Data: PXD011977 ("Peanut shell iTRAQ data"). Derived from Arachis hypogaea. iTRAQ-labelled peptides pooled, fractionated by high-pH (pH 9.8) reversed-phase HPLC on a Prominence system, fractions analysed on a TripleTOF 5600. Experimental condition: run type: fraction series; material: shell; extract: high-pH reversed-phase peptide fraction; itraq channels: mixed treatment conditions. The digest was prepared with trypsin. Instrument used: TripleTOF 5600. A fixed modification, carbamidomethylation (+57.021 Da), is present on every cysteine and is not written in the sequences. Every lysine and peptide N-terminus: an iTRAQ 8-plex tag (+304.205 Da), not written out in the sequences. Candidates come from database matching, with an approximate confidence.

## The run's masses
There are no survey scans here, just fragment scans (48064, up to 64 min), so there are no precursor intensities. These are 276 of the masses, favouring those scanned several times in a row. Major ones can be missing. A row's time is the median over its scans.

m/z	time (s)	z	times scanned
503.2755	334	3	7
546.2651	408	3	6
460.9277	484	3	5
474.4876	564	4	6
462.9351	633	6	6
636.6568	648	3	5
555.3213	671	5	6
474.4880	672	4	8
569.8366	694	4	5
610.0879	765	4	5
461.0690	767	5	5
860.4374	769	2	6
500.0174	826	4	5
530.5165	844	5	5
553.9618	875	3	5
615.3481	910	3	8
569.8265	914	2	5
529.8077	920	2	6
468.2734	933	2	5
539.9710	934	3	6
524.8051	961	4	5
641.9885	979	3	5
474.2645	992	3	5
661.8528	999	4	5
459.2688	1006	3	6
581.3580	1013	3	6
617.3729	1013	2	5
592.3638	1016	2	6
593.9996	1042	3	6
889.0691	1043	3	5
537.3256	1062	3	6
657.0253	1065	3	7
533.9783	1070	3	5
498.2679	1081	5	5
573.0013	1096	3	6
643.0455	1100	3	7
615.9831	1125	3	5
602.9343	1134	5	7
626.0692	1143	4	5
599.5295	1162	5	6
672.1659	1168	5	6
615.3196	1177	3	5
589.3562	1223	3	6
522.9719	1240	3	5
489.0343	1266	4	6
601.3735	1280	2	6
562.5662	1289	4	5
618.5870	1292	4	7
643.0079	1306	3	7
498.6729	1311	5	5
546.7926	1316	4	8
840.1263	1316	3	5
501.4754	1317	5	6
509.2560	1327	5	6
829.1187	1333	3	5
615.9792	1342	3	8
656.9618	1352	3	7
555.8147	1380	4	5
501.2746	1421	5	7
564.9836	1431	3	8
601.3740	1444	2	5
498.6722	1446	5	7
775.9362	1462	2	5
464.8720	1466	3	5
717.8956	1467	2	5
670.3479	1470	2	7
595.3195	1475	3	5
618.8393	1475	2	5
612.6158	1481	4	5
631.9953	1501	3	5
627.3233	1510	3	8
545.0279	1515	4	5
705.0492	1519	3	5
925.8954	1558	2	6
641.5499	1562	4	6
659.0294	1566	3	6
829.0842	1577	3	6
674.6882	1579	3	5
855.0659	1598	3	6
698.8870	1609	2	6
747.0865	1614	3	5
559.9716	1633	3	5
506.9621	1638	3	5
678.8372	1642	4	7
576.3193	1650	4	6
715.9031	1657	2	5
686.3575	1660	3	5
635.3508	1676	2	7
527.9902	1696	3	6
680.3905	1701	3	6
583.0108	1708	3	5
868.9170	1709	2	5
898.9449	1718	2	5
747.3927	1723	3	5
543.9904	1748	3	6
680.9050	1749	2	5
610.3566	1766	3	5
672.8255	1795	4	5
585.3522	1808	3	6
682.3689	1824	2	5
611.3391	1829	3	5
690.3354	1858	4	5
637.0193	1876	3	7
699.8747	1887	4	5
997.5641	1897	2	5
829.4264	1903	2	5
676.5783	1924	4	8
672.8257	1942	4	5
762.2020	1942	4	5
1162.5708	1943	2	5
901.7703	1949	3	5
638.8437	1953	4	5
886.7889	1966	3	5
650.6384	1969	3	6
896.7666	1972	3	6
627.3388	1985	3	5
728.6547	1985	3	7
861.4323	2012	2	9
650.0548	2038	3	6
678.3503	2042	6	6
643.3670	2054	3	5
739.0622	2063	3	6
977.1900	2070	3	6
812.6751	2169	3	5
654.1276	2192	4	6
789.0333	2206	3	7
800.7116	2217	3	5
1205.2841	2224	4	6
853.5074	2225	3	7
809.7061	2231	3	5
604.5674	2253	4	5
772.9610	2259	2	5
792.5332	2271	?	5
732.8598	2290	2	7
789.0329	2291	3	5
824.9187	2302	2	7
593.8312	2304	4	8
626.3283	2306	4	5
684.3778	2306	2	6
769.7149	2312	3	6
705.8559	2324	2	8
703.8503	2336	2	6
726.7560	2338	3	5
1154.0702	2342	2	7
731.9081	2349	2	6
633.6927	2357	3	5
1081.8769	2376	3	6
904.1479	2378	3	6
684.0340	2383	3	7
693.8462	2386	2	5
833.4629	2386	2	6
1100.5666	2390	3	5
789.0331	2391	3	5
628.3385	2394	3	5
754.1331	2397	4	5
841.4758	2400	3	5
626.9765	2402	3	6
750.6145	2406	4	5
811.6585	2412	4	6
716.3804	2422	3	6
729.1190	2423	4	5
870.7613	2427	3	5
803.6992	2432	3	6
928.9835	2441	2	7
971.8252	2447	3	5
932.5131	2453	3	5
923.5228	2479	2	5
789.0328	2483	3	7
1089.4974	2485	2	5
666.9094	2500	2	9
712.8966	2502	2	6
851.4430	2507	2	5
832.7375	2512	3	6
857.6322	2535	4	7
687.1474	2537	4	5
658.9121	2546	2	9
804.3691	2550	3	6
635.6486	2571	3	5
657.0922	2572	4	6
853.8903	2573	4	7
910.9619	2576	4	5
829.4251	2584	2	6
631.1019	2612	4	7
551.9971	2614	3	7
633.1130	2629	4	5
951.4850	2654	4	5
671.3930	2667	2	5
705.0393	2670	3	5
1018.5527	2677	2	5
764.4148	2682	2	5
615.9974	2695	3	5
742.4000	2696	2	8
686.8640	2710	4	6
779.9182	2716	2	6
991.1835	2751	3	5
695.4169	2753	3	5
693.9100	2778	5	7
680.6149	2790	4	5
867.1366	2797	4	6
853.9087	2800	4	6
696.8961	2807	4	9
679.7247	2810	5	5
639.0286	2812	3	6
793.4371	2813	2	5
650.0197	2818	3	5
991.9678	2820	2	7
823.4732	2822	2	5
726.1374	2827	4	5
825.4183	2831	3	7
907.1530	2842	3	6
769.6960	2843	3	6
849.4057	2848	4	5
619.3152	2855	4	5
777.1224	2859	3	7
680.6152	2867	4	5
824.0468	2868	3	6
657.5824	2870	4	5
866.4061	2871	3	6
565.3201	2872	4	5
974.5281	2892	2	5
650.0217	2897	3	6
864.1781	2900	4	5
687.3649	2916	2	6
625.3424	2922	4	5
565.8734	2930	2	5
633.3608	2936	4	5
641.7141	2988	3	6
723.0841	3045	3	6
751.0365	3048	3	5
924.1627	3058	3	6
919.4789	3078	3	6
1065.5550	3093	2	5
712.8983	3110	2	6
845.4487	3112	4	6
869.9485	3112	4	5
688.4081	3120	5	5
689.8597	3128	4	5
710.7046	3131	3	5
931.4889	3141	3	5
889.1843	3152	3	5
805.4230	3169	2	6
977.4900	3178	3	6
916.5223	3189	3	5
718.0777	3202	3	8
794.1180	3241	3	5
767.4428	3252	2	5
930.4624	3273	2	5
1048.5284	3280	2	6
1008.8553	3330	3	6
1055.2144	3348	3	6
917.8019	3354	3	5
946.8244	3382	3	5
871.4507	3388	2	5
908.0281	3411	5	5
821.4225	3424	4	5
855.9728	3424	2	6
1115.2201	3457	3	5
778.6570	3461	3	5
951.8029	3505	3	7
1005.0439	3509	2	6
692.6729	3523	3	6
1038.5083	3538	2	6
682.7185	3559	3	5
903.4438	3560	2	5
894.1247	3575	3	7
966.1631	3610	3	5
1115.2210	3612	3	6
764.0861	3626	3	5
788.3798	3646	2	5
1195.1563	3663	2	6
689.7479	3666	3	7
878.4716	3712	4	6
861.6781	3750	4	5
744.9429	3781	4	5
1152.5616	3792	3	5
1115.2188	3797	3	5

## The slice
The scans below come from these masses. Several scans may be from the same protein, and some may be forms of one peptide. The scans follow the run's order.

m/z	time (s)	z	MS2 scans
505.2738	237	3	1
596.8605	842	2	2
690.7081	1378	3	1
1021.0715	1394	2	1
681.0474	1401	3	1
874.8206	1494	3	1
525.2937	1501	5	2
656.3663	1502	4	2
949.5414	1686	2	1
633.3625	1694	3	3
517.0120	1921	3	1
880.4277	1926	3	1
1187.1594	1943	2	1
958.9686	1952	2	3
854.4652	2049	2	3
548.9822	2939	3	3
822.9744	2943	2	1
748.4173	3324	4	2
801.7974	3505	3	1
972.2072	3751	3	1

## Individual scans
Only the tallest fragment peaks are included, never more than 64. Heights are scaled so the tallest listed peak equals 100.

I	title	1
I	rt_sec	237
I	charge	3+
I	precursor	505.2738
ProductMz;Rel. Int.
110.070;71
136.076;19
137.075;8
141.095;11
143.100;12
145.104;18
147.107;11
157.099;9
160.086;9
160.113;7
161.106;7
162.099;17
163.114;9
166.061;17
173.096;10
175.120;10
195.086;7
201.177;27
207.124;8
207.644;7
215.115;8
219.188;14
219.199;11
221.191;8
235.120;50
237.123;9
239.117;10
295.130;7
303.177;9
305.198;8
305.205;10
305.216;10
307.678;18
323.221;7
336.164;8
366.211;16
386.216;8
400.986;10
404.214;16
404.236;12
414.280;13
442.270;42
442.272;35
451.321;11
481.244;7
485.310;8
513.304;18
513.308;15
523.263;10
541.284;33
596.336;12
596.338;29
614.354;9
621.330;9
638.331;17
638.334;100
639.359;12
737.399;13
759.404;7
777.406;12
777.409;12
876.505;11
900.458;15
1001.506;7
Peak labels: 175.120 is y1, 303.177 is y3, 541.284 is y5, 638.334 is y6, 737.399 is y7, 900.458 is y8, 1001.506 is y9, 442.272 is b1, 513.308 is b2, 614.354 is b3, 307.678 is b3^2, 777.409 is b4, 876.505 is b5, 215.115 is y2-17, 386.216 is y4-18, 523.263 is y5-18, 596.338 is b3-18, 759.404 is b4-18, 414.280 is a1, 485.310 is a2, 207.124 is internal PH-28, 235.120 is internal PH, 336.164 is internal PHT, 110.070 is imm(H), 136.076 is imm(Y)
Possible identities:
  HATYVPHTAGR - very high, 99%

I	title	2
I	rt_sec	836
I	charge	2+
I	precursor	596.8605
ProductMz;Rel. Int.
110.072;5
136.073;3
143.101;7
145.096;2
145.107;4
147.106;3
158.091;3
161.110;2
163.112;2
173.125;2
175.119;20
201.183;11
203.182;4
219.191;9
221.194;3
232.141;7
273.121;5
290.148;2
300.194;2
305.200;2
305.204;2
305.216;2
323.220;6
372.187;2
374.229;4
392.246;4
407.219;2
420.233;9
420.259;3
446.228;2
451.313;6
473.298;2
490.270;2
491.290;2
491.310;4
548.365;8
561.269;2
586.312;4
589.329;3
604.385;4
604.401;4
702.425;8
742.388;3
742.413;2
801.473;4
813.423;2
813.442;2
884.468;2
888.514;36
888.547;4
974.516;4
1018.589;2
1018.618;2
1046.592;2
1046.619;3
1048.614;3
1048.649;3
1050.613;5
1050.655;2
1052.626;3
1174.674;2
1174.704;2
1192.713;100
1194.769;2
Peak labels: 175.119 is y1, 290.148 is y2, 490.270 is y4, 589.329 is y5, 702.425 is y6, 801.473 is y7, 392.246 is b1, 491.310 is b2, 604.401 is b3, 1018.618 is b7, 158.091 is y1-17, 273.121 is y2-17, 372.187 is y3-17, 473.298 is b2-18, 305.216 is whole tag
Possible identities:
  SVLVTVDR - very high, 99%

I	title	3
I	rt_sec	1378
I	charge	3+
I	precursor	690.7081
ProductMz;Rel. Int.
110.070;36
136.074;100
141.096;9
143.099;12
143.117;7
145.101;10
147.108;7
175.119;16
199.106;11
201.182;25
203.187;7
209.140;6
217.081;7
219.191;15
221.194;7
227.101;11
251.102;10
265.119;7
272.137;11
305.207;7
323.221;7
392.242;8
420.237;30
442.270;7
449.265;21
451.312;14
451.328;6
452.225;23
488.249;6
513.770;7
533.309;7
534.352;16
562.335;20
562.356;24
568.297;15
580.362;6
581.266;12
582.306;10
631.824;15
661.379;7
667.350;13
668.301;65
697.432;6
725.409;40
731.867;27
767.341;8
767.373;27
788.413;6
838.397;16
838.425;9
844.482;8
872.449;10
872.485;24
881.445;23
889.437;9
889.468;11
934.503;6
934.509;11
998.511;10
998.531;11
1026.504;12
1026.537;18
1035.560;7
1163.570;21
Peak labels: 451.312 is y1, 580.362 is y2, 934.509 is y5, 392.242 is b1, 449.265 is b2, 562.356 is b3, 725.409 is b4, 872.485 is b5, 1035.560 is b6, 534.352 is a3, 844.482 is a5, 136.074 is imm(Y)
Possible identities:
  SGIYFYTPEQEK - very high, 99%
Further peaks fit a co-eluting peptide: DLQNNHHVAEIADYAVSEYNR, charge 4, m/z 691.34; its peaks: 175.119 is y1, 452.225 is y3, 581.266 is y4, 661.379 is b3, 668.301 is y5, 889.468 is b5

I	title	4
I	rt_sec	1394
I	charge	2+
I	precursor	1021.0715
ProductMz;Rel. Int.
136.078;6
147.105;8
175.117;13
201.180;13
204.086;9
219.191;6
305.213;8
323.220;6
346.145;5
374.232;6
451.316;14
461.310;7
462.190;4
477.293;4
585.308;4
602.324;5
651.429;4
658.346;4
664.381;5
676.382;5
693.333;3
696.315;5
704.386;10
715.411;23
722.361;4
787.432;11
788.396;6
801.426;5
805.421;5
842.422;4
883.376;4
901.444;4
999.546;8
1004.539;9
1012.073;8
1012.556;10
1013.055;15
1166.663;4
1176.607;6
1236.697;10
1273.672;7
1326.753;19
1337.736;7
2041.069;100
Peak labels: 175.117 is y1, 602.324 is y5, 715.411 is y6, 1236.697 is y11, 1337.736 is y12, 461.310 is b1, 704.386 is b3, 999.546 is b6, 1326.753 is b9, 585.308 is y5-17, 787.432 is b4-18, 1012.073 is prec-18^2, 1012.556 is prec-17^2, 305.213 is whole tag, 1013.055 is prec-17^2 M+1
Possible identities:
  RNETPPVLDLNEAIR - very high, 99%

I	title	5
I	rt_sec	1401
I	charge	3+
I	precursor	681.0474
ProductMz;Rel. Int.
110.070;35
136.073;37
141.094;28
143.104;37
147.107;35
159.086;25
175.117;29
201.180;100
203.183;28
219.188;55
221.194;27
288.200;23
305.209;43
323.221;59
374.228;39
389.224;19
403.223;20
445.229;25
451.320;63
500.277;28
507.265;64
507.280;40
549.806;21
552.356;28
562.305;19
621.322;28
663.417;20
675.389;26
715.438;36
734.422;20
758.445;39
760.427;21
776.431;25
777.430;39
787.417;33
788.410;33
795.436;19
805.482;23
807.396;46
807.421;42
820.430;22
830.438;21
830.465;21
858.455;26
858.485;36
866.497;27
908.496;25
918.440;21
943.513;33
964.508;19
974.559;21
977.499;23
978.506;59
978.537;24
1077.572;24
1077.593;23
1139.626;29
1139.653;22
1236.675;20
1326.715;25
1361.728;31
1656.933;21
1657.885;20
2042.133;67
Peak labels: 175.117 is y1, 288.200 is y2, 830.438 is y7, 943.513 is y8, 1139.653 is y10, 1236.675 is y11, 403.223 is b4^2, 500.277 is b6^2, 549.806 is b7^2, 1326.715 is b9, 777.430 is b11^2, 787.417 is b4-18, 788.410 is b4-17, 305.209 is whole tag
Possible identities:
  RNETPPVLDLNEAIR - very high, 99%

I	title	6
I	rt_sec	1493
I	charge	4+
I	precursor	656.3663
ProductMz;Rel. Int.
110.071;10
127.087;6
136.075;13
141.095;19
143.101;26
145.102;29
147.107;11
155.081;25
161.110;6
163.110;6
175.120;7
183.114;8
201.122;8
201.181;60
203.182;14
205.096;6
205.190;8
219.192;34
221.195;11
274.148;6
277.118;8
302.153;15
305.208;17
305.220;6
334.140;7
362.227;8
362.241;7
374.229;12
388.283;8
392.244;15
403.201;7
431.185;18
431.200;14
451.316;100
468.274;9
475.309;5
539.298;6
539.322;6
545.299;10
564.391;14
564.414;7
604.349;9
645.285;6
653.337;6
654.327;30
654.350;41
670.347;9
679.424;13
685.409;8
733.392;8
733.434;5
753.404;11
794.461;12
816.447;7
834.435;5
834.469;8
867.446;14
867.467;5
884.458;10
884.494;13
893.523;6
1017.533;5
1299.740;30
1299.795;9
Peak labels: 451.316 is y1, 679.424 is y3, 794.461 is y4, 893.523 is y5, 392.244 is b1, 539.322 is b2, 654.350 is b3, 753.404 is b4, 867.446 is b5, 1299.740 is b6, 334.140 is internal GFE, 645.285 is internal PGFEVD
Possible identities:
  SFDVNKPGFEVDDIK - very high, 99%

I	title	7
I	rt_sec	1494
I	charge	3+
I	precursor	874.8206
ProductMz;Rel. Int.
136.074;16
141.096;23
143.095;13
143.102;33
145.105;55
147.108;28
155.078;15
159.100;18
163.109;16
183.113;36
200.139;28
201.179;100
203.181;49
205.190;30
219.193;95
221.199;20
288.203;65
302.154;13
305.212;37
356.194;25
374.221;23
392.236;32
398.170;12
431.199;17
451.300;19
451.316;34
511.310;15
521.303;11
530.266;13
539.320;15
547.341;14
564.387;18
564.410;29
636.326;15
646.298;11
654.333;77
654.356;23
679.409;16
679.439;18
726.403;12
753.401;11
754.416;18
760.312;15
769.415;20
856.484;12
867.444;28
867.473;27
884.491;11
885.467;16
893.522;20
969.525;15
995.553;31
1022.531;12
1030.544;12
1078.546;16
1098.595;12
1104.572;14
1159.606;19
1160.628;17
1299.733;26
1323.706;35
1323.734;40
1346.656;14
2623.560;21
Same neutral mass as scan 6, in a different charge state and at about the same time. Recurring here: scan 6's b2, b4, b5, b6, y1, y3 and y5.
Peak labels: 451.316 is y1, 564.410 is y2, 679.439 is y3, 893.522 is y5, 1323.706 is y9, 539.320 is b2, 654.333 is b3, 753.401 is b4, 867.444 is b5, 1299.733 is b6, 521.303 is b2-18, 636.326 is b3-18, 856.484 is b10-18^2, 511.310 is a2, 305.212 is whole tag
Possible identities:
  SFDVNKPGFEVDDIK - very high, 99%

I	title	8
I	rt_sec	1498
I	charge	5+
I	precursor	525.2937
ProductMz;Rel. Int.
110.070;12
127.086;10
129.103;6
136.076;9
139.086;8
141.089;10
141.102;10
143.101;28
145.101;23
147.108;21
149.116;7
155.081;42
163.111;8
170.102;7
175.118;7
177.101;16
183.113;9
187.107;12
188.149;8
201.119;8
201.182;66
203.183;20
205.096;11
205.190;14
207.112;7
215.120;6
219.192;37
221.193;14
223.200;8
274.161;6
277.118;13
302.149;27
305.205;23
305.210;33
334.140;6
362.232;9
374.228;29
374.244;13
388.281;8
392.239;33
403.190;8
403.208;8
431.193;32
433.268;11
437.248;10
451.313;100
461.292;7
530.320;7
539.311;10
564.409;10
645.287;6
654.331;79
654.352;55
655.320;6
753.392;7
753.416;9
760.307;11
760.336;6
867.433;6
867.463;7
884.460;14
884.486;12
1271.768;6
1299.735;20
The same neutral mass as scan 6, at another charge and at about the same time. Shared peaks include scan 6's b1, b2, b4, b5, b6 and y1.
Peak labels: 451.313 is y1, 564.409 is y2, 392.239 is b1, 539.311 is b2, 654.331 is b3, 753.416 is b4, 867.463 is b5, 1299.735 is b6, 302.149 is internal PGF, 645.287 is internal PGFEVD, 305.210 is whole tag
Possible identities:
  SFDVNKPGFEVDDIK - very high, 99%

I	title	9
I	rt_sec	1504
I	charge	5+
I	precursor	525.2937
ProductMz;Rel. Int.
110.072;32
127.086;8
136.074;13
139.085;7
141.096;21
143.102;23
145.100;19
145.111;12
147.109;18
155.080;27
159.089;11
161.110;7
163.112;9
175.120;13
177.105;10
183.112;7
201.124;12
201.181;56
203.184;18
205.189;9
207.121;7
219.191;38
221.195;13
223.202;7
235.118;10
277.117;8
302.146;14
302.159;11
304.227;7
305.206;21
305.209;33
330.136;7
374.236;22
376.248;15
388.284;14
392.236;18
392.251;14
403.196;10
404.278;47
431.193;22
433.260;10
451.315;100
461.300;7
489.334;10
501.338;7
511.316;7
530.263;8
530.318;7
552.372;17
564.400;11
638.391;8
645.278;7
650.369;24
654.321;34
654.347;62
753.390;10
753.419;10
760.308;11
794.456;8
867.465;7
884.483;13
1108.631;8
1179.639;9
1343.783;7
The same precursor as scan 8 and at about the same time. Recurring here: scan 8's b3, b4, b5, y1 and y2.
Peak labels: 451.315 is y1, 564.400 is y2, 794.456 is y4, 392.251 is b1, 654.347 is b3, 753.419 is b4, 867.465 is b5, 650.369 is b6^2, 511.316 is a2, 431.193 is internal PGFE, 530.263 is internal PGFEV
Possible identities:
  SFDVNKPGFEVDDIK - very high, 99%

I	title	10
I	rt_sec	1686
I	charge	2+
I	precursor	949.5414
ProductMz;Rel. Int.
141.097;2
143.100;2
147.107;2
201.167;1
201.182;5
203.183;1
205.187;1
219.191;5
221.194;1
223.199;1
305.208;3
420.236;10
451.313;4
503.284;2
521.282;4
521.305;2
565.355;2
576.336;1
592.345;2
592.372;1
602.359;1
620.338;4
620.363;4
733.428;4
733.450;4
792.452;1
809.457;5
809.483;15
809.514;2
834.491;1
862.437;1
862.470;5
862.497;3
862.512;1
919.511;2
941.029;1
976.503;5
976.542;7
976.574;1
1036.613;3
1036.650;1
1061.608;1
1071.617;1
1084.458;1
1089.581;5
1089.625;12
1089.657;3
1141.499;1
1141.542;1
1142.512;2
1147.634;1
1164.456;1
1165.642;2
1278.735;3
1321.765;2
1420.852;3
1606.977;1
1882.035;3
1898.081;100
Peak labels: 451.313 is y1, 565.355 is y2, 809.483 is y4, 1036.613 is y7, 1165.642 is y8, 1278.735 is y9, 420.236 is b1, 521.282 is b2, 620.363 is b3, 733.450 is b4, 862.470 is b5, 919.511 is b6, 976.542 is b7, 1089.625 is b8, 792.452 is y4-17, 1147.634 is y8-18, 503.284 is b2-18, 1071.617 is b8-18, 592.372 is a3, 834.491 is a5, 1061.608 is a8, 941.029 is prec-17^2, 1898.081 is prec
Possible identities:
  DTVLEGGIPFNK - very high, 99%

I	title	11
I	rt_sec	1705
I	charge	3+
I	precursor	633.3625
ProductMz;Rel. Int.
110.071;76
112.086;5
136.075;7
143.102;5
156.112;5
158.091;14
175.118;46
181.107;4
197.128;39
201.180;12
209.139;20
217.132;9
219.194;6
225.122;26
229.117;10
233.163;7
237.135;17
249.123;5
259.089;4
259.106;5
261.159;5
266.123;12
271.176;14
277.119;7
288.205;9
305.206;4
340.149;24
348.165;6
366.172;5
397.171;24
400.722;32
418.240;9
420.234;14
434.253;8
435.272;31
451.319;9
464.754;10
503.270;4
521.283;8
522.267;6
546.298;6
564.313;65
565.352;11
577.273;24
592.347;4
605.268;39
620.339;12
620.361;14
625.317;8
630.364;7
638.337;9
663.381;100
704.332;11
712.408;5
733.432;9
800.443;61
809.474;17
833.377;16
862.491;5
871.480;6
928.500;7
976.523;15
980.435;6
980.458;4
Same neutral mass as scan 10, in a different charge state and at about the same time. Recurring here: scan 10's b1, b2, b3, b7, y1, y2 and y4.
Peak labels: 451.319 is y1, 565.352 is y2, 809.474 is y4, 420.234 is b1, 521.283 is b2, 620.361 is b3, 733.432 is b4, 862.491 is b5, 976.523 is b7, 503.270 is b2-18, 592.347 is a3
Possible identities:
  DTVLEGGIPFNK - high, 90%

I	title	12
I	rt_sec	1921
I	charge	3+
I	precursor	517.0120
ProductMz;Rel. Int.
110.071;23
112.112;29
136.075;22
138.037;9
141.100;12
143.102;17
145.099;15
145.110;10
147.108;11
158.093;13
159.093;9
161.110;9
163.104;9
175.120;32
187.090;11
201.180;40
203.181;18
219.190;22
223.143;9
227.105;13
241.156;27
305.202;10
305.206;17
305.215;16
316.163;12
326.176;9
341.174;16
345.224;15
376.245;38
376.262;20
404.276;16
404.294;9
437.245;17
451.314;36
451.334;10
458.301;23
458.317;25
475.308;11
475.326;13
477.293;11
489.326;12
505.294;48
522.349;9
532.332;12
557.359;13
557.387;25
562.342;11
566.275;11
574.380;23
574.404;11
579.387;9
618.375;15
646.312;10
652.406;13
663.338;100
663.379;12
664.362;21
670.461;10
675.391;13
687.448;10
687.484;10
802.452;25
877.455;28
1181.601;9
Peak labels: 451.314 is y1, 579.387 is y2, 404.276 is b1, 475.326 is b2, 574.380 is b3, 562.342 is y2-17
Possible identities:
  VAVIVALQK - low, 45%

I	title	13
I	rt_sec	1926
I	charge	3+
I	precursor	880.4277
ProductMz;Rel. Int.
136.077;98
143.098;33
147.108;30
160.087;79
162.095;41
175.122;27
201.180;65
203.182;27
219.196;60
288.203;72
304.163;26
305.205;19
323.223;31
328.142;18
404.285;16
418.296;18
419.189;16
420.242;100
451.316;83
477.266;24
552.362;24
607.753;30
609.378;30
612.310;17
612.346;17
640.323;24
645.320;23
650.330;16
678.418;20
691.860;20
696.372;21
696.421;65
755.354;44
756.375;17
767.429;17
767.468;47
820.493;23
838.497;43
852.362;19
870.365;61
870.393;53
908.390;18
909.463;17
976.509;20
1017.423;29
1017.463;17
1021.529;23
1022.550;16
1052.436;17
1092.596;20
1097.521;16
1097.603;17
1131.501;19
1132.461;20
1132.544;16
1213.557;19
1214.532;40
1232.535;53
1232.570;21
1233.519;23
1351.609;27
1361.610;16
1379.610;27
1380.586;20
Peak labels: 451.316 is y1, 552.362 is y2, 609.378 is y3, 696.421 is y4, 767.468 is y5, 838.497 is y6, 1097.603 is y8, 420.242 is b1, 477.266 is b2, 640.323 is b3, 755.354 is b4, 870.365 is b5, 1017.463 is b6, 1131.501 is b7, 1232.535 is b8, 1379.610 is b9, 678.418 is y4-18, 820.493 is y6-18, 852.362 is b5-18, 1214.532 is b8-18, 1361.610 is b9-18, 1351.609 is a9, 136.077 is imm(Y)
Possible identities:
  DGYN[+0.9840]DFNTFYMQAASGTK - very high, 99%

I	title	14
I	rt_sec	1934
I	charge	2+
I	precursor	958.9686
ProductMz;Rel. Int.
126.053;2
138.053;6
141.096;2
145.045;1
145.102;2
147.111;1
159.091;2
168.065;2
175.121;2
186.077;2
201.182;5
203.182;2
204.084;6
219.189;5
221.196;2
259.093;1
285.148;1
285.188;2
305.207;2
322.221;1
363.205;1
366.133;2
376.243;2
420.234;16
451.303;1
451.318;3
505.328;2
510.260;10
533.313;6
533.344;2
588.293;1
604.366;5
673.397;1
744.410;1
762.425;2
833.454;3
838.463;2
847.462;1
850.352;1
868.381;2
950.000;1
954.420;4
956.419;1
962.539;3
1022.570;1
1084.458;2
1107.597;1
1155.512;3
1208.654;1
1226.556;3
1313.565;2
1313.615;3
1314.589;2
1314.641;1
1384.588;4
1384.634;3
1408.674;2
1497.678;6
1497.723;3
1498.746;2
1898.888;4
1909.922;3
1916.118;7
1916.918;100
Peak labels: 175.121 is y1, 363.205 is y3, 510.260 is y4, 868.381 is y7, 1084.458 is y9, 1155.512 is y10, 1226.556 is y11, 1313.565 is y12, 1384.634 is y13, 1497.678 is y14, 420.234 is b1, 533.313 is b2, 604.366 is b3, 762.425 is b5, 833.454 is b6, 744.410 is b5-18, 505.328 is a2, 1916.918 is prec, 159.091 is imm(W)
Possible identities:
  DIASAAESGWDFSTR - very high, 99%

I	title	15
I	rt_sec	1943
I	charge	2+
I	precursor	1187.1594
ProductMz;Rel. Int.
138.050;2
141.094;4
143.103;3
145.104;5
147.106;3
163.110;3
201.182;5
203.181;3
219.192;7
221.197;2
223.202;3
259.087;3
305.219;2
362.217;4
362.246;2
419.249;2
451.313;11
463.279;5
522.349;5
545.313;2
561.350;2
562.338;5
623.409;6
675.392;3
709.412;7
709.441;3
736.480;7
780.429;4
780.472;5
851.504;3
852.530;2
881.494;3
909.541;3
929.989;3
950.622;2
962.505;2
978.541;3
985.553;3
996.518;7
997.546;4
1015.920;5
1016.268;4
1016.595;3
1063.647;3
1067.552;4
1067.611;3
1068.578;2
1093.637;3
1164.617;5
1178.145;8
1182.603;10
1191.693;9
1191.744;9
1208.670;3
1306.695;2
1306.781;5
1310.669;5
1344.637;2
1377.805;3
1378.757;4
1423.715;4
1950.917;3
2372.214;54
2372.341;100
Peak labels: 451.313 is y1, 522.349 is y2, 623.409 is y3, 736.480 is y4, 851.504 is y5, 1063.647 is y7, 1191.744 is y9, 1377.805 is y11, 463.279 is b2, 562.338 is b3, 709.412 is b4, 881.494 is b6, 996.518 is b7, 1067.552 is b8, 1182.603 is b9, 1310.669 is b11, 1423.715 is b12, 997.546 is y17-18^2, 1178.145 is prec-18^2
Possible identities:
  GTVFATDAN[+0.9840]GALVDITAK - high, 95%

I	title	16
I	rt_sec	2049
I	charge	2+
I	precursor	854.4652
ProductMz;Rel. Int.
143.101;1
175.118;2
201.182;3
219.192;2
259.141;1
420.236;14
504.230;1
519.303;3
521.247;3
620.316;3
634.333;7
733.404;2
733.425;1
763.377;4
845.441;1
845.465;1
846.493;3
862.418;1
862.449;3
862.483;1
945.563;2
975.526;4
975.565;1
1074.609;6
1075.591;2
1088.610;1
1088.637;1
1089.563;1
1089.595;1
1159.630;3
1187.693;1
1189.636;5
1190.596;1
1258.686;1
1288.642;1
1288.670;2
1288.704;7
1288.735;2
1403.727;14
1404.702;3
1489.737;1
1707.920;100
Peak labels: 175.118 is y1, 521.247 is y5, 620.316 is y6, 733.404 is y7, 846.493 is y8, 945.563 is y9, 1074.609 is y10, 1189.636 is y11, 1288.704 is y12, 420.236 is b1, 519.303 is b2, 634.333 is b3, 763.377 is b4, 862.449 is b5, 975.526 is b6, 1088.610 is b7, 1187.693 is b8, 259.141 is y2-17, 504.230 is y5-17, 845.465 is prec-18^2, 1707.920 is prec
Possible identities:
  DVDEVLLVGGMTR - very high, 99%

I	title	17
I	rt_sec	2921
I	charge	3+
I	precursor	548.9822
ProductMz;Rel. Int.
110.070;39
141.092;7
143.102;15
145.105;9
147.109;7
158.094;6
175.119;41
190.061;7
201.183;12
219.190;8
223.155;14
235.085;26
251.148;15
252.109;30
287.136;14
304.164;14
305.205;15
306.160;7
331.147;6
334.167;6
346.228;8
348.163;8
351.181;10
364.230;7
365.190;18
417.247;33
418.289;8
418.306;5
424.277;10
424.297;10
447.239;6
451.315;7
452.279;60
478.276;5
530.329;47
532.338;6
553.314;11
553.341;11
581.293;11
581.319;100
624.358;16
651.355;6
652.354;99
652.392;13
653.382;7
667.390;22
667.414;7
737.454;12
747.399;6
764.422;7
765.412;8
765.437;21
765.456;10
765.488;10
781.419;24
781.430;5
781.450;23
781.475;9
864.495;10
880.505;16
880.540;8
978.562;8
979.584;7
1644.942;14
Peak labels: 175.119 is y1, 304.164 is y2, 417.247 is y3, 530.329 is y4, 667.390 is y5, 781.430 is y6, 880.505 is y7, 452.279 is b1, 581.319 is b2, 652.354 is b3, 765.437 is b4, 978.562 is b6, 158.094 is y1-17, 287.136 is y2-17, 624.358 is a3, 737.454 is a4, 1644.942 is prec, 223.155 is internal HL-28, 251.148 is internal HL, 252.109 is internal NH, 478.276 is internal NHLI, 110.070 is imm(H)
Possible identities:
  FEALVNHLIER - very high, 99%

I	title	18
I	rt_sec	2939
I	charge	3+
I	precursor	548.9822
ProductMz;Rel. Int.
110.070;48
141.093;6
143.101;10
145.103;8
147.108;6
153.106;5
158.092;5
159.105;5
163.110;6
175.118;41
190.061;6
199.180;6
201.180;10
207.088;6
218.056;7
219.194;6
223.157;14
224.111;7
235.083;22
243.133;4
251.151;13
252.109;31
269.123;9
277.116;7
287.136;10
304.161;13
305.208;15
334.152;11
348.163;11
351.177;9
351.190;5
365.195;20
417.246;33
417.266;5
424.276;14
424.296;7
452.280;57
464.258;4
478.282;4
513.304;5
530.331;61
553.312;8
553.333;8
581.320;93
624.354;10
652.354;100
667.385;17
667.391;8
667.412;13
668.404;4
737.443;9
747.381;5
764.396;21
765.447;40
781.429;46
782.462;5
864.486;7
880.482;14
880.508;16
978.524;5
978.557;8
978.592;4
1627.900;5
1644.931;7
The same precursor as scan 17 and at about the same time. The peaks in common include scan 17's b6, y1, y2, y3, y4, y5, y6 and y7.
Peak labels: 175.118 is y1, 304.161 is y2, 417.246 is y3, 530.331 is y4, 667.391 is y5, 781.429 is y6, 880.508 is y7, 452.280 is b1, 581.320 is b2, 652.354 is b3, 765.447 is b4, 978.557 is b6, 158.092 is y1-17, 287.136 is y2-17, 513.304 is y4-17, 764.396 is y6-17, 553.333 is a2, 624.354 is a3, 1644.931 is prec, 223.157 is internal HL-28, 243.133 is internal IE, 251.151 is internal HL, 252.109 is internal NH, 351.177 is internal VNH, 365.195 is internal NHL, 464.258 is internal LVNH, 110.070 is imm(H)
Possible identities:
  FEALVNHLIER - very high, 99%

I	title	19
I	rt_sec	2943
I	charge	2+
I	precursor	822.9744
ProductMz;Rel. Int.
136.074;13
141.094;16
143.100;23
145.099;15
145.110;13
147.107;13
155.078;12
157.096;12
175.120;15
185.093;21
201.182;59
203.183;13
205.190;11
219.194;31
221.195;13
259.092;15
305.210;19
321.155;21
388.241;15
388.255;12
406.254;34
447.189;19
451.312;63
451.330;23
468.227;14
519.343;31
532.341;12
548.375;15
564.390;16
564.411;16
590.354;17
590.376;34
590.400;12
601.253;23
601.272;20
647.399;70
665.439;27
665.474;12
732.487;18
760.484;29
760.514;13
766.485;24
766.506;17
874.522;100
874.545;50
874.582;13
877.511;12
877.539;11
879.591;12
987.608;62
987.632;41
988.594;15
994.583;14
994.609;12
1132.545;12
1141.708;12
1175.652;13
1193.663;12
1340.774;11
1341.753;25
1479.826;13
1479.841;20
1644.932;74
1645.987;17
Peak labels: 175.120 is y1, 1193.663 is y10, 1175.652 is y10-18, 1644.932 is prec, 305.210 is whole tag
Possible identities:
  FEALVNHLIER - low, 60%

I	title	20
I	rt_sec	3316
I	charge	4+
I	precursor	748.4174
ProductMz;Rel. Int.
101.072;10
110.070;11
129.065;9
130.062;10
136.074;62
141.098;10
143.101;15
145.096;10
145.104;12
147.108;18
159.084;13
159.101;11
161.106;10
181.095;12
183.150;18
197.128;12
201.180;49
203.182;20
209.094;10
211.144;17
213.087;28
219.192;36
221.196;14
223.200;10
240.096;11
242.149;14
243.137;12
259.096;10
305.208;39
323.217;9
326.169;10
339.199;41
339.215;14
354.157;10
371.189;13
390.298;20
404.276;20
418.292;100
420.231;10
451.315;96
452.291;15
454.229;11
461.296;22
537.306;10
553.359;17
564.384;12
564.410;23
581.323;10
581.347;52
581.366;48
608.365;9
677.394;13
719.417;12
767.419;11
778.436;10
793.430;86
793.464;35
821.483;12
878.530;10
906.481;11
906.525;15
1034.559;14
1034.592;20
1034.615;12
Peak labels: 451.315 is y1, 564.410 is y2, 418.292 is b1, 581.366 is b2, 793.430 is b4, 906.525 is b5, 1034.592 is b6, 581.323 is y7-17^2, 1034.559 is y15-17^2, 390.298 is a1, 553.359 is a2, 878.530 is a5, 326.169 is internal PDL, 452.291 is internal PLQL, 454.229 is internal PDLQ, 537.306 is internal PTPLQ, 101.072 is imm(Q), 136.074 is imm(Y)
Possible identities:
  IYPDLQPTPLQLEEDLEQLK - high, 90%

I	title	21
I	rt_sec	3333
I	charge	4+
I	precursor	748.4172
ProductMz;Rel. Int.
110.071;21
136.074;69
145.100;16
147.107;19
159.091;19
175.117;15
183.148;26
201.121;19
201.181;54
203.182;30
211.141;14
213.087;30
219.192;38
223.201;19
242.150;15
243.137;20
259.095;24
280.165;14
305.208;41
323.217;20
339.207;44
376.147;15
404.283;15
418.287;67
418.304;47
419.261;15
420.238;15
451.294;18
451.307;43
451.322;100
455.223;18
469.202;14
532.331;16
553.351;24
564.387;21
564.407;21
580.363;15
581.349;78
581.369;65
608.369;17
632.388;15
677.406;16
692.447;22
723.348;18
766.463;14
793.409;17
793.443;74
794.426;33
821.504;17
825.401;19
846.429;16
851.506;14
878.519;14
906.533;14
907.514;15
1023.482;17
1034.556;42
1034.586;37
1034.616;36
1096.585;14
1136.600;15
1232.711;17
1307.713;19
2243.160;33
The same precursor as scan 20 and at about the same time. The peaks in common include scan 20's b2, b4, b5, b6, y1 and y2.
Peak labels: 451.322 is y1, 564.407 is y2, 821.504 is y4, 1307.713 is y8, 418.304 is b1, 581.369 is b2, 793.443 is b4, 906.533 is b5, 1034.586 is b6, 1232.711 is b8, 1034.556 is y15-17^2, 339.207 is internal LQP, 136.074 is imm(Y)
Possible identities:
  IYPDLQPTPLQLEEDLEQLK - very high, 99%

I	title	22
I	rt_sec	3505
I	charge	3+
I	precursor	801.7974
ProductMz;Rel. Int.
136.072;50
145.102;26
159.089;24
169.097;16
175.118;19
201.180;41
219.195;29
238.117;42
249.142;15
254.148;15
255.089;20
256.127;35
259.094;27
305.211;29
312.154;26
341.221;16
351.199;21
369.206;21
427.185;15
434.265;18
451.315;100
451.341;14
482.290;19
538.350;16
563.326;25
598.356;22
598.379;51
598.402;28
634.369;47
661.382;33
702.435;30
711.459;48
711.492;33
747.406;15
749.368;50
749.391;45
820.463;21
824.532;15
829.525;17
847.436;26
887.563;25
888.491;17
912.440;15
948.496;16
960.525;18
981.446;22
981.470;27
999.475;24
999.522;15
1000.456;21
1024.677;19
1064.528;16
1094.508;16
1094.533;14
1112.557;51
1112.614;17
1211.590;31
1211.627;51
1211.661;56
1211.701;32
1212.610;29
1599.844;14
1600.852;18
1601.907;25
Peak labels: 451.315 is y1, 598.379 is y2, 711.459 is y3, 1024.677 is y6, 749.368 is b3, 912.440 is b4, 999.475 is b5, 1112.557 is b6, 1211.627 is b7, 981.470 is b5-18, 1094.533 is b6-18, 238.117 is internal PAS-18, 256.127 is internal PAS, 305.211 is whole tag
Possible identities:
  WEEYSLVPASLILFK - very high, 99%

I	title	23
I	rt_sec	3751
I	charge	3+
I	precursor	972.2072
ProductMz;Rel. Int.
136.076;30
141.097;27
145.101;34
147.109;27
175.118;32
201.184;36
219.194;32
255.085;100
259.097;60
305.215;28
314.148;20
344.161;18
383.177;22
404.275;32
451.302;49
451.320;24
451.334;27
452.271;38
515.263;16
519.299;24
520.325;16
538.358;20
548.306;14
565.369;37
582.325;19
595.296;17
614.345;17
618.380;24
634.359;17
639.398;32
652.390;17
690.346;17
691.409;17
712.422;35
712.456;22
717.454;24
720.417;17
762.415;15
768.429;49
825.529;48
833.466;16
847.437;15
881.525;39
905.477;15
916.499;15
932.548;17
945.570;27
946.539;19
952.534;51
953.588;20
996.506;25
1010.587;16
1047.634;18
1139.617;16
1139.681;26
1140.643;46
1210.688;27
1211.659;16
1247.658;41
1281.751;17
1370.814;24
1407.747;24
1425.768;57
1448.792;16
Peak labels: 451.320 is y1, 712.422 is y10^2, 404.275 is b1, 519.299 is b2, 618.380 is b3, 717.454 is b4, 945.570 is b6, 1247.658 is b9, 305.215 is whole tag
Possible identities:
  VDVVIDMGNPFLNLTVDGFLK - very low, 35%

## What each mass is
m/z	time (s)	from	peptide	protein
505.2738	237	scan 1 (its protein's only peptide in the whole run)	HATYVPHTAGR	RING-type E3 ubiquitin transferase (A0A445CM38) (rests on one peptide)
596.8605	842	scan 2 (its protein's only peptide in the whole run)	SVLVTVDR	Pro-apoptotic serine protease NMA111 (A0A445DQH7) (rests on one peptide)
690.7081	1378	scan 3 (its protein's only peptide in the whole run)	SGIYFYTPEQEK	peptide-methionine (S)-S-oxide reductase (A0A444YF45) (rests on one peptide)
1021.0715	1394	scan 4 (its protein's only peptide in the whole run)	RNETPPVLDLNEAIR	CL1 (A0A445CGA6) (rests on one peptide)
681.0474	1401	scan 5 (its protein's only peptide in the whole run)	RNETPPVLDLNEAIR	CL1 (A0A445CGA6) (rests on one peptide)
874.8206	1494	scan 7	SFDVNKPGFEVDDIK	protein-synthesizing GTPase (A0A445DP66)
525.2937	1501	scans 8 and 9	SFDVNKPGFEVDDIK	protein-synthesizing GTPase (A0A445DP66)
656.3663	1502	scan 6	SFDVNKPGFEVDDIK	protein-synthesizing GTPase (A0A445DP66)
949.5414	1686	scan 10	DTVLEGGIPFNK	caffeate O-methyltransferase (A0A445B683)
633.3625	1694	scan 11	DTVLEGGIPFNK	caffeate O-methyltransferase (A0A445B683)
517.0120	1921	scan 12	VAVIVALQK (only a guess)	Heat shock 70 kDa protein, mitochondrial (A0A445BAR6), if the peptide is right
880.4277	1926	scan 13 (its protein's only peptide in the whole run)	DGYN[+0.9840]DFNTFYMQAASGTK	Pro-apoptotic serine protease NMA111 (A0A445DQH7) (rests on one peptide)
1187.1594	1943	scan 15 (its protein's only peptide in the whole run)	GTVFATDAN[+0.9840]GALVDITAK	Small ribosomal subunit protein bS1c (A0A445EMF5) (rests on one peptide)
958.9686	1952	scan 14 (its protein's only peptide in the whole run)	DIASAAESGWDFSTR	Trehalase (A0A445DAU2) (rests on one peptide)
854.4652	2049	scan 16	DVDEVLLVGGMTR	Heat shock 70 kDa protein, mitochondrial (A0A445BAR6)
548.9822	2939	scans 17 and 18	FEALVNHLIER	Heat shock 70 kDa protein, mitochondrial (A0A445BAR6)
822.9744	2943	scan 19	FEALVNHLIER (uncertain)	Heat shock 70 kDa protein, mitochondrial (A0A445BAR6), if the peptide is right
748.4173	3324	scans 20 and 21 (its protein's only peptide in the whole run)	IYPDLQPTPLQLEEDLEQLK	3-deoxy-manno-octulosonate cytidylyltransferase (A0A444Y4J8) (rests on one peptide)
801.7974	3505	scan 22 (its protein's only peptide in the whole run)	WEEYSLVPASLILFK	Enoyl reductase (ER) domain-containing protein (A0A445EIN6) (rests on one peptide)
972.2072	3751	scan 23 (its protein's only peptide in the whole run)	VDVVIDMGNPFLNLTVDGFLK (only a guess)	Outer envelope pore protein (A0A445BW01), if the peptide is right (rests on one peptide)

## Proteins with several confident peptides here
- Scans 2 and 13: 2 peptides of Pro-apoptotic serine protease NMA111 (Ahy_A03g011350, A0A445DQH7). These scans cover residues 191-208 and 473-480 of its 1113 residues.
- Scans 16, 17 and 18: 2 peptides of Heat shock 70 kDa protein, mitochondrial (Ahy_A10g050887, A0A445BAR6). These scans cover residues 345-355 and 373-385 of its 1949 residues. Scans 12 and 19 may belong here too.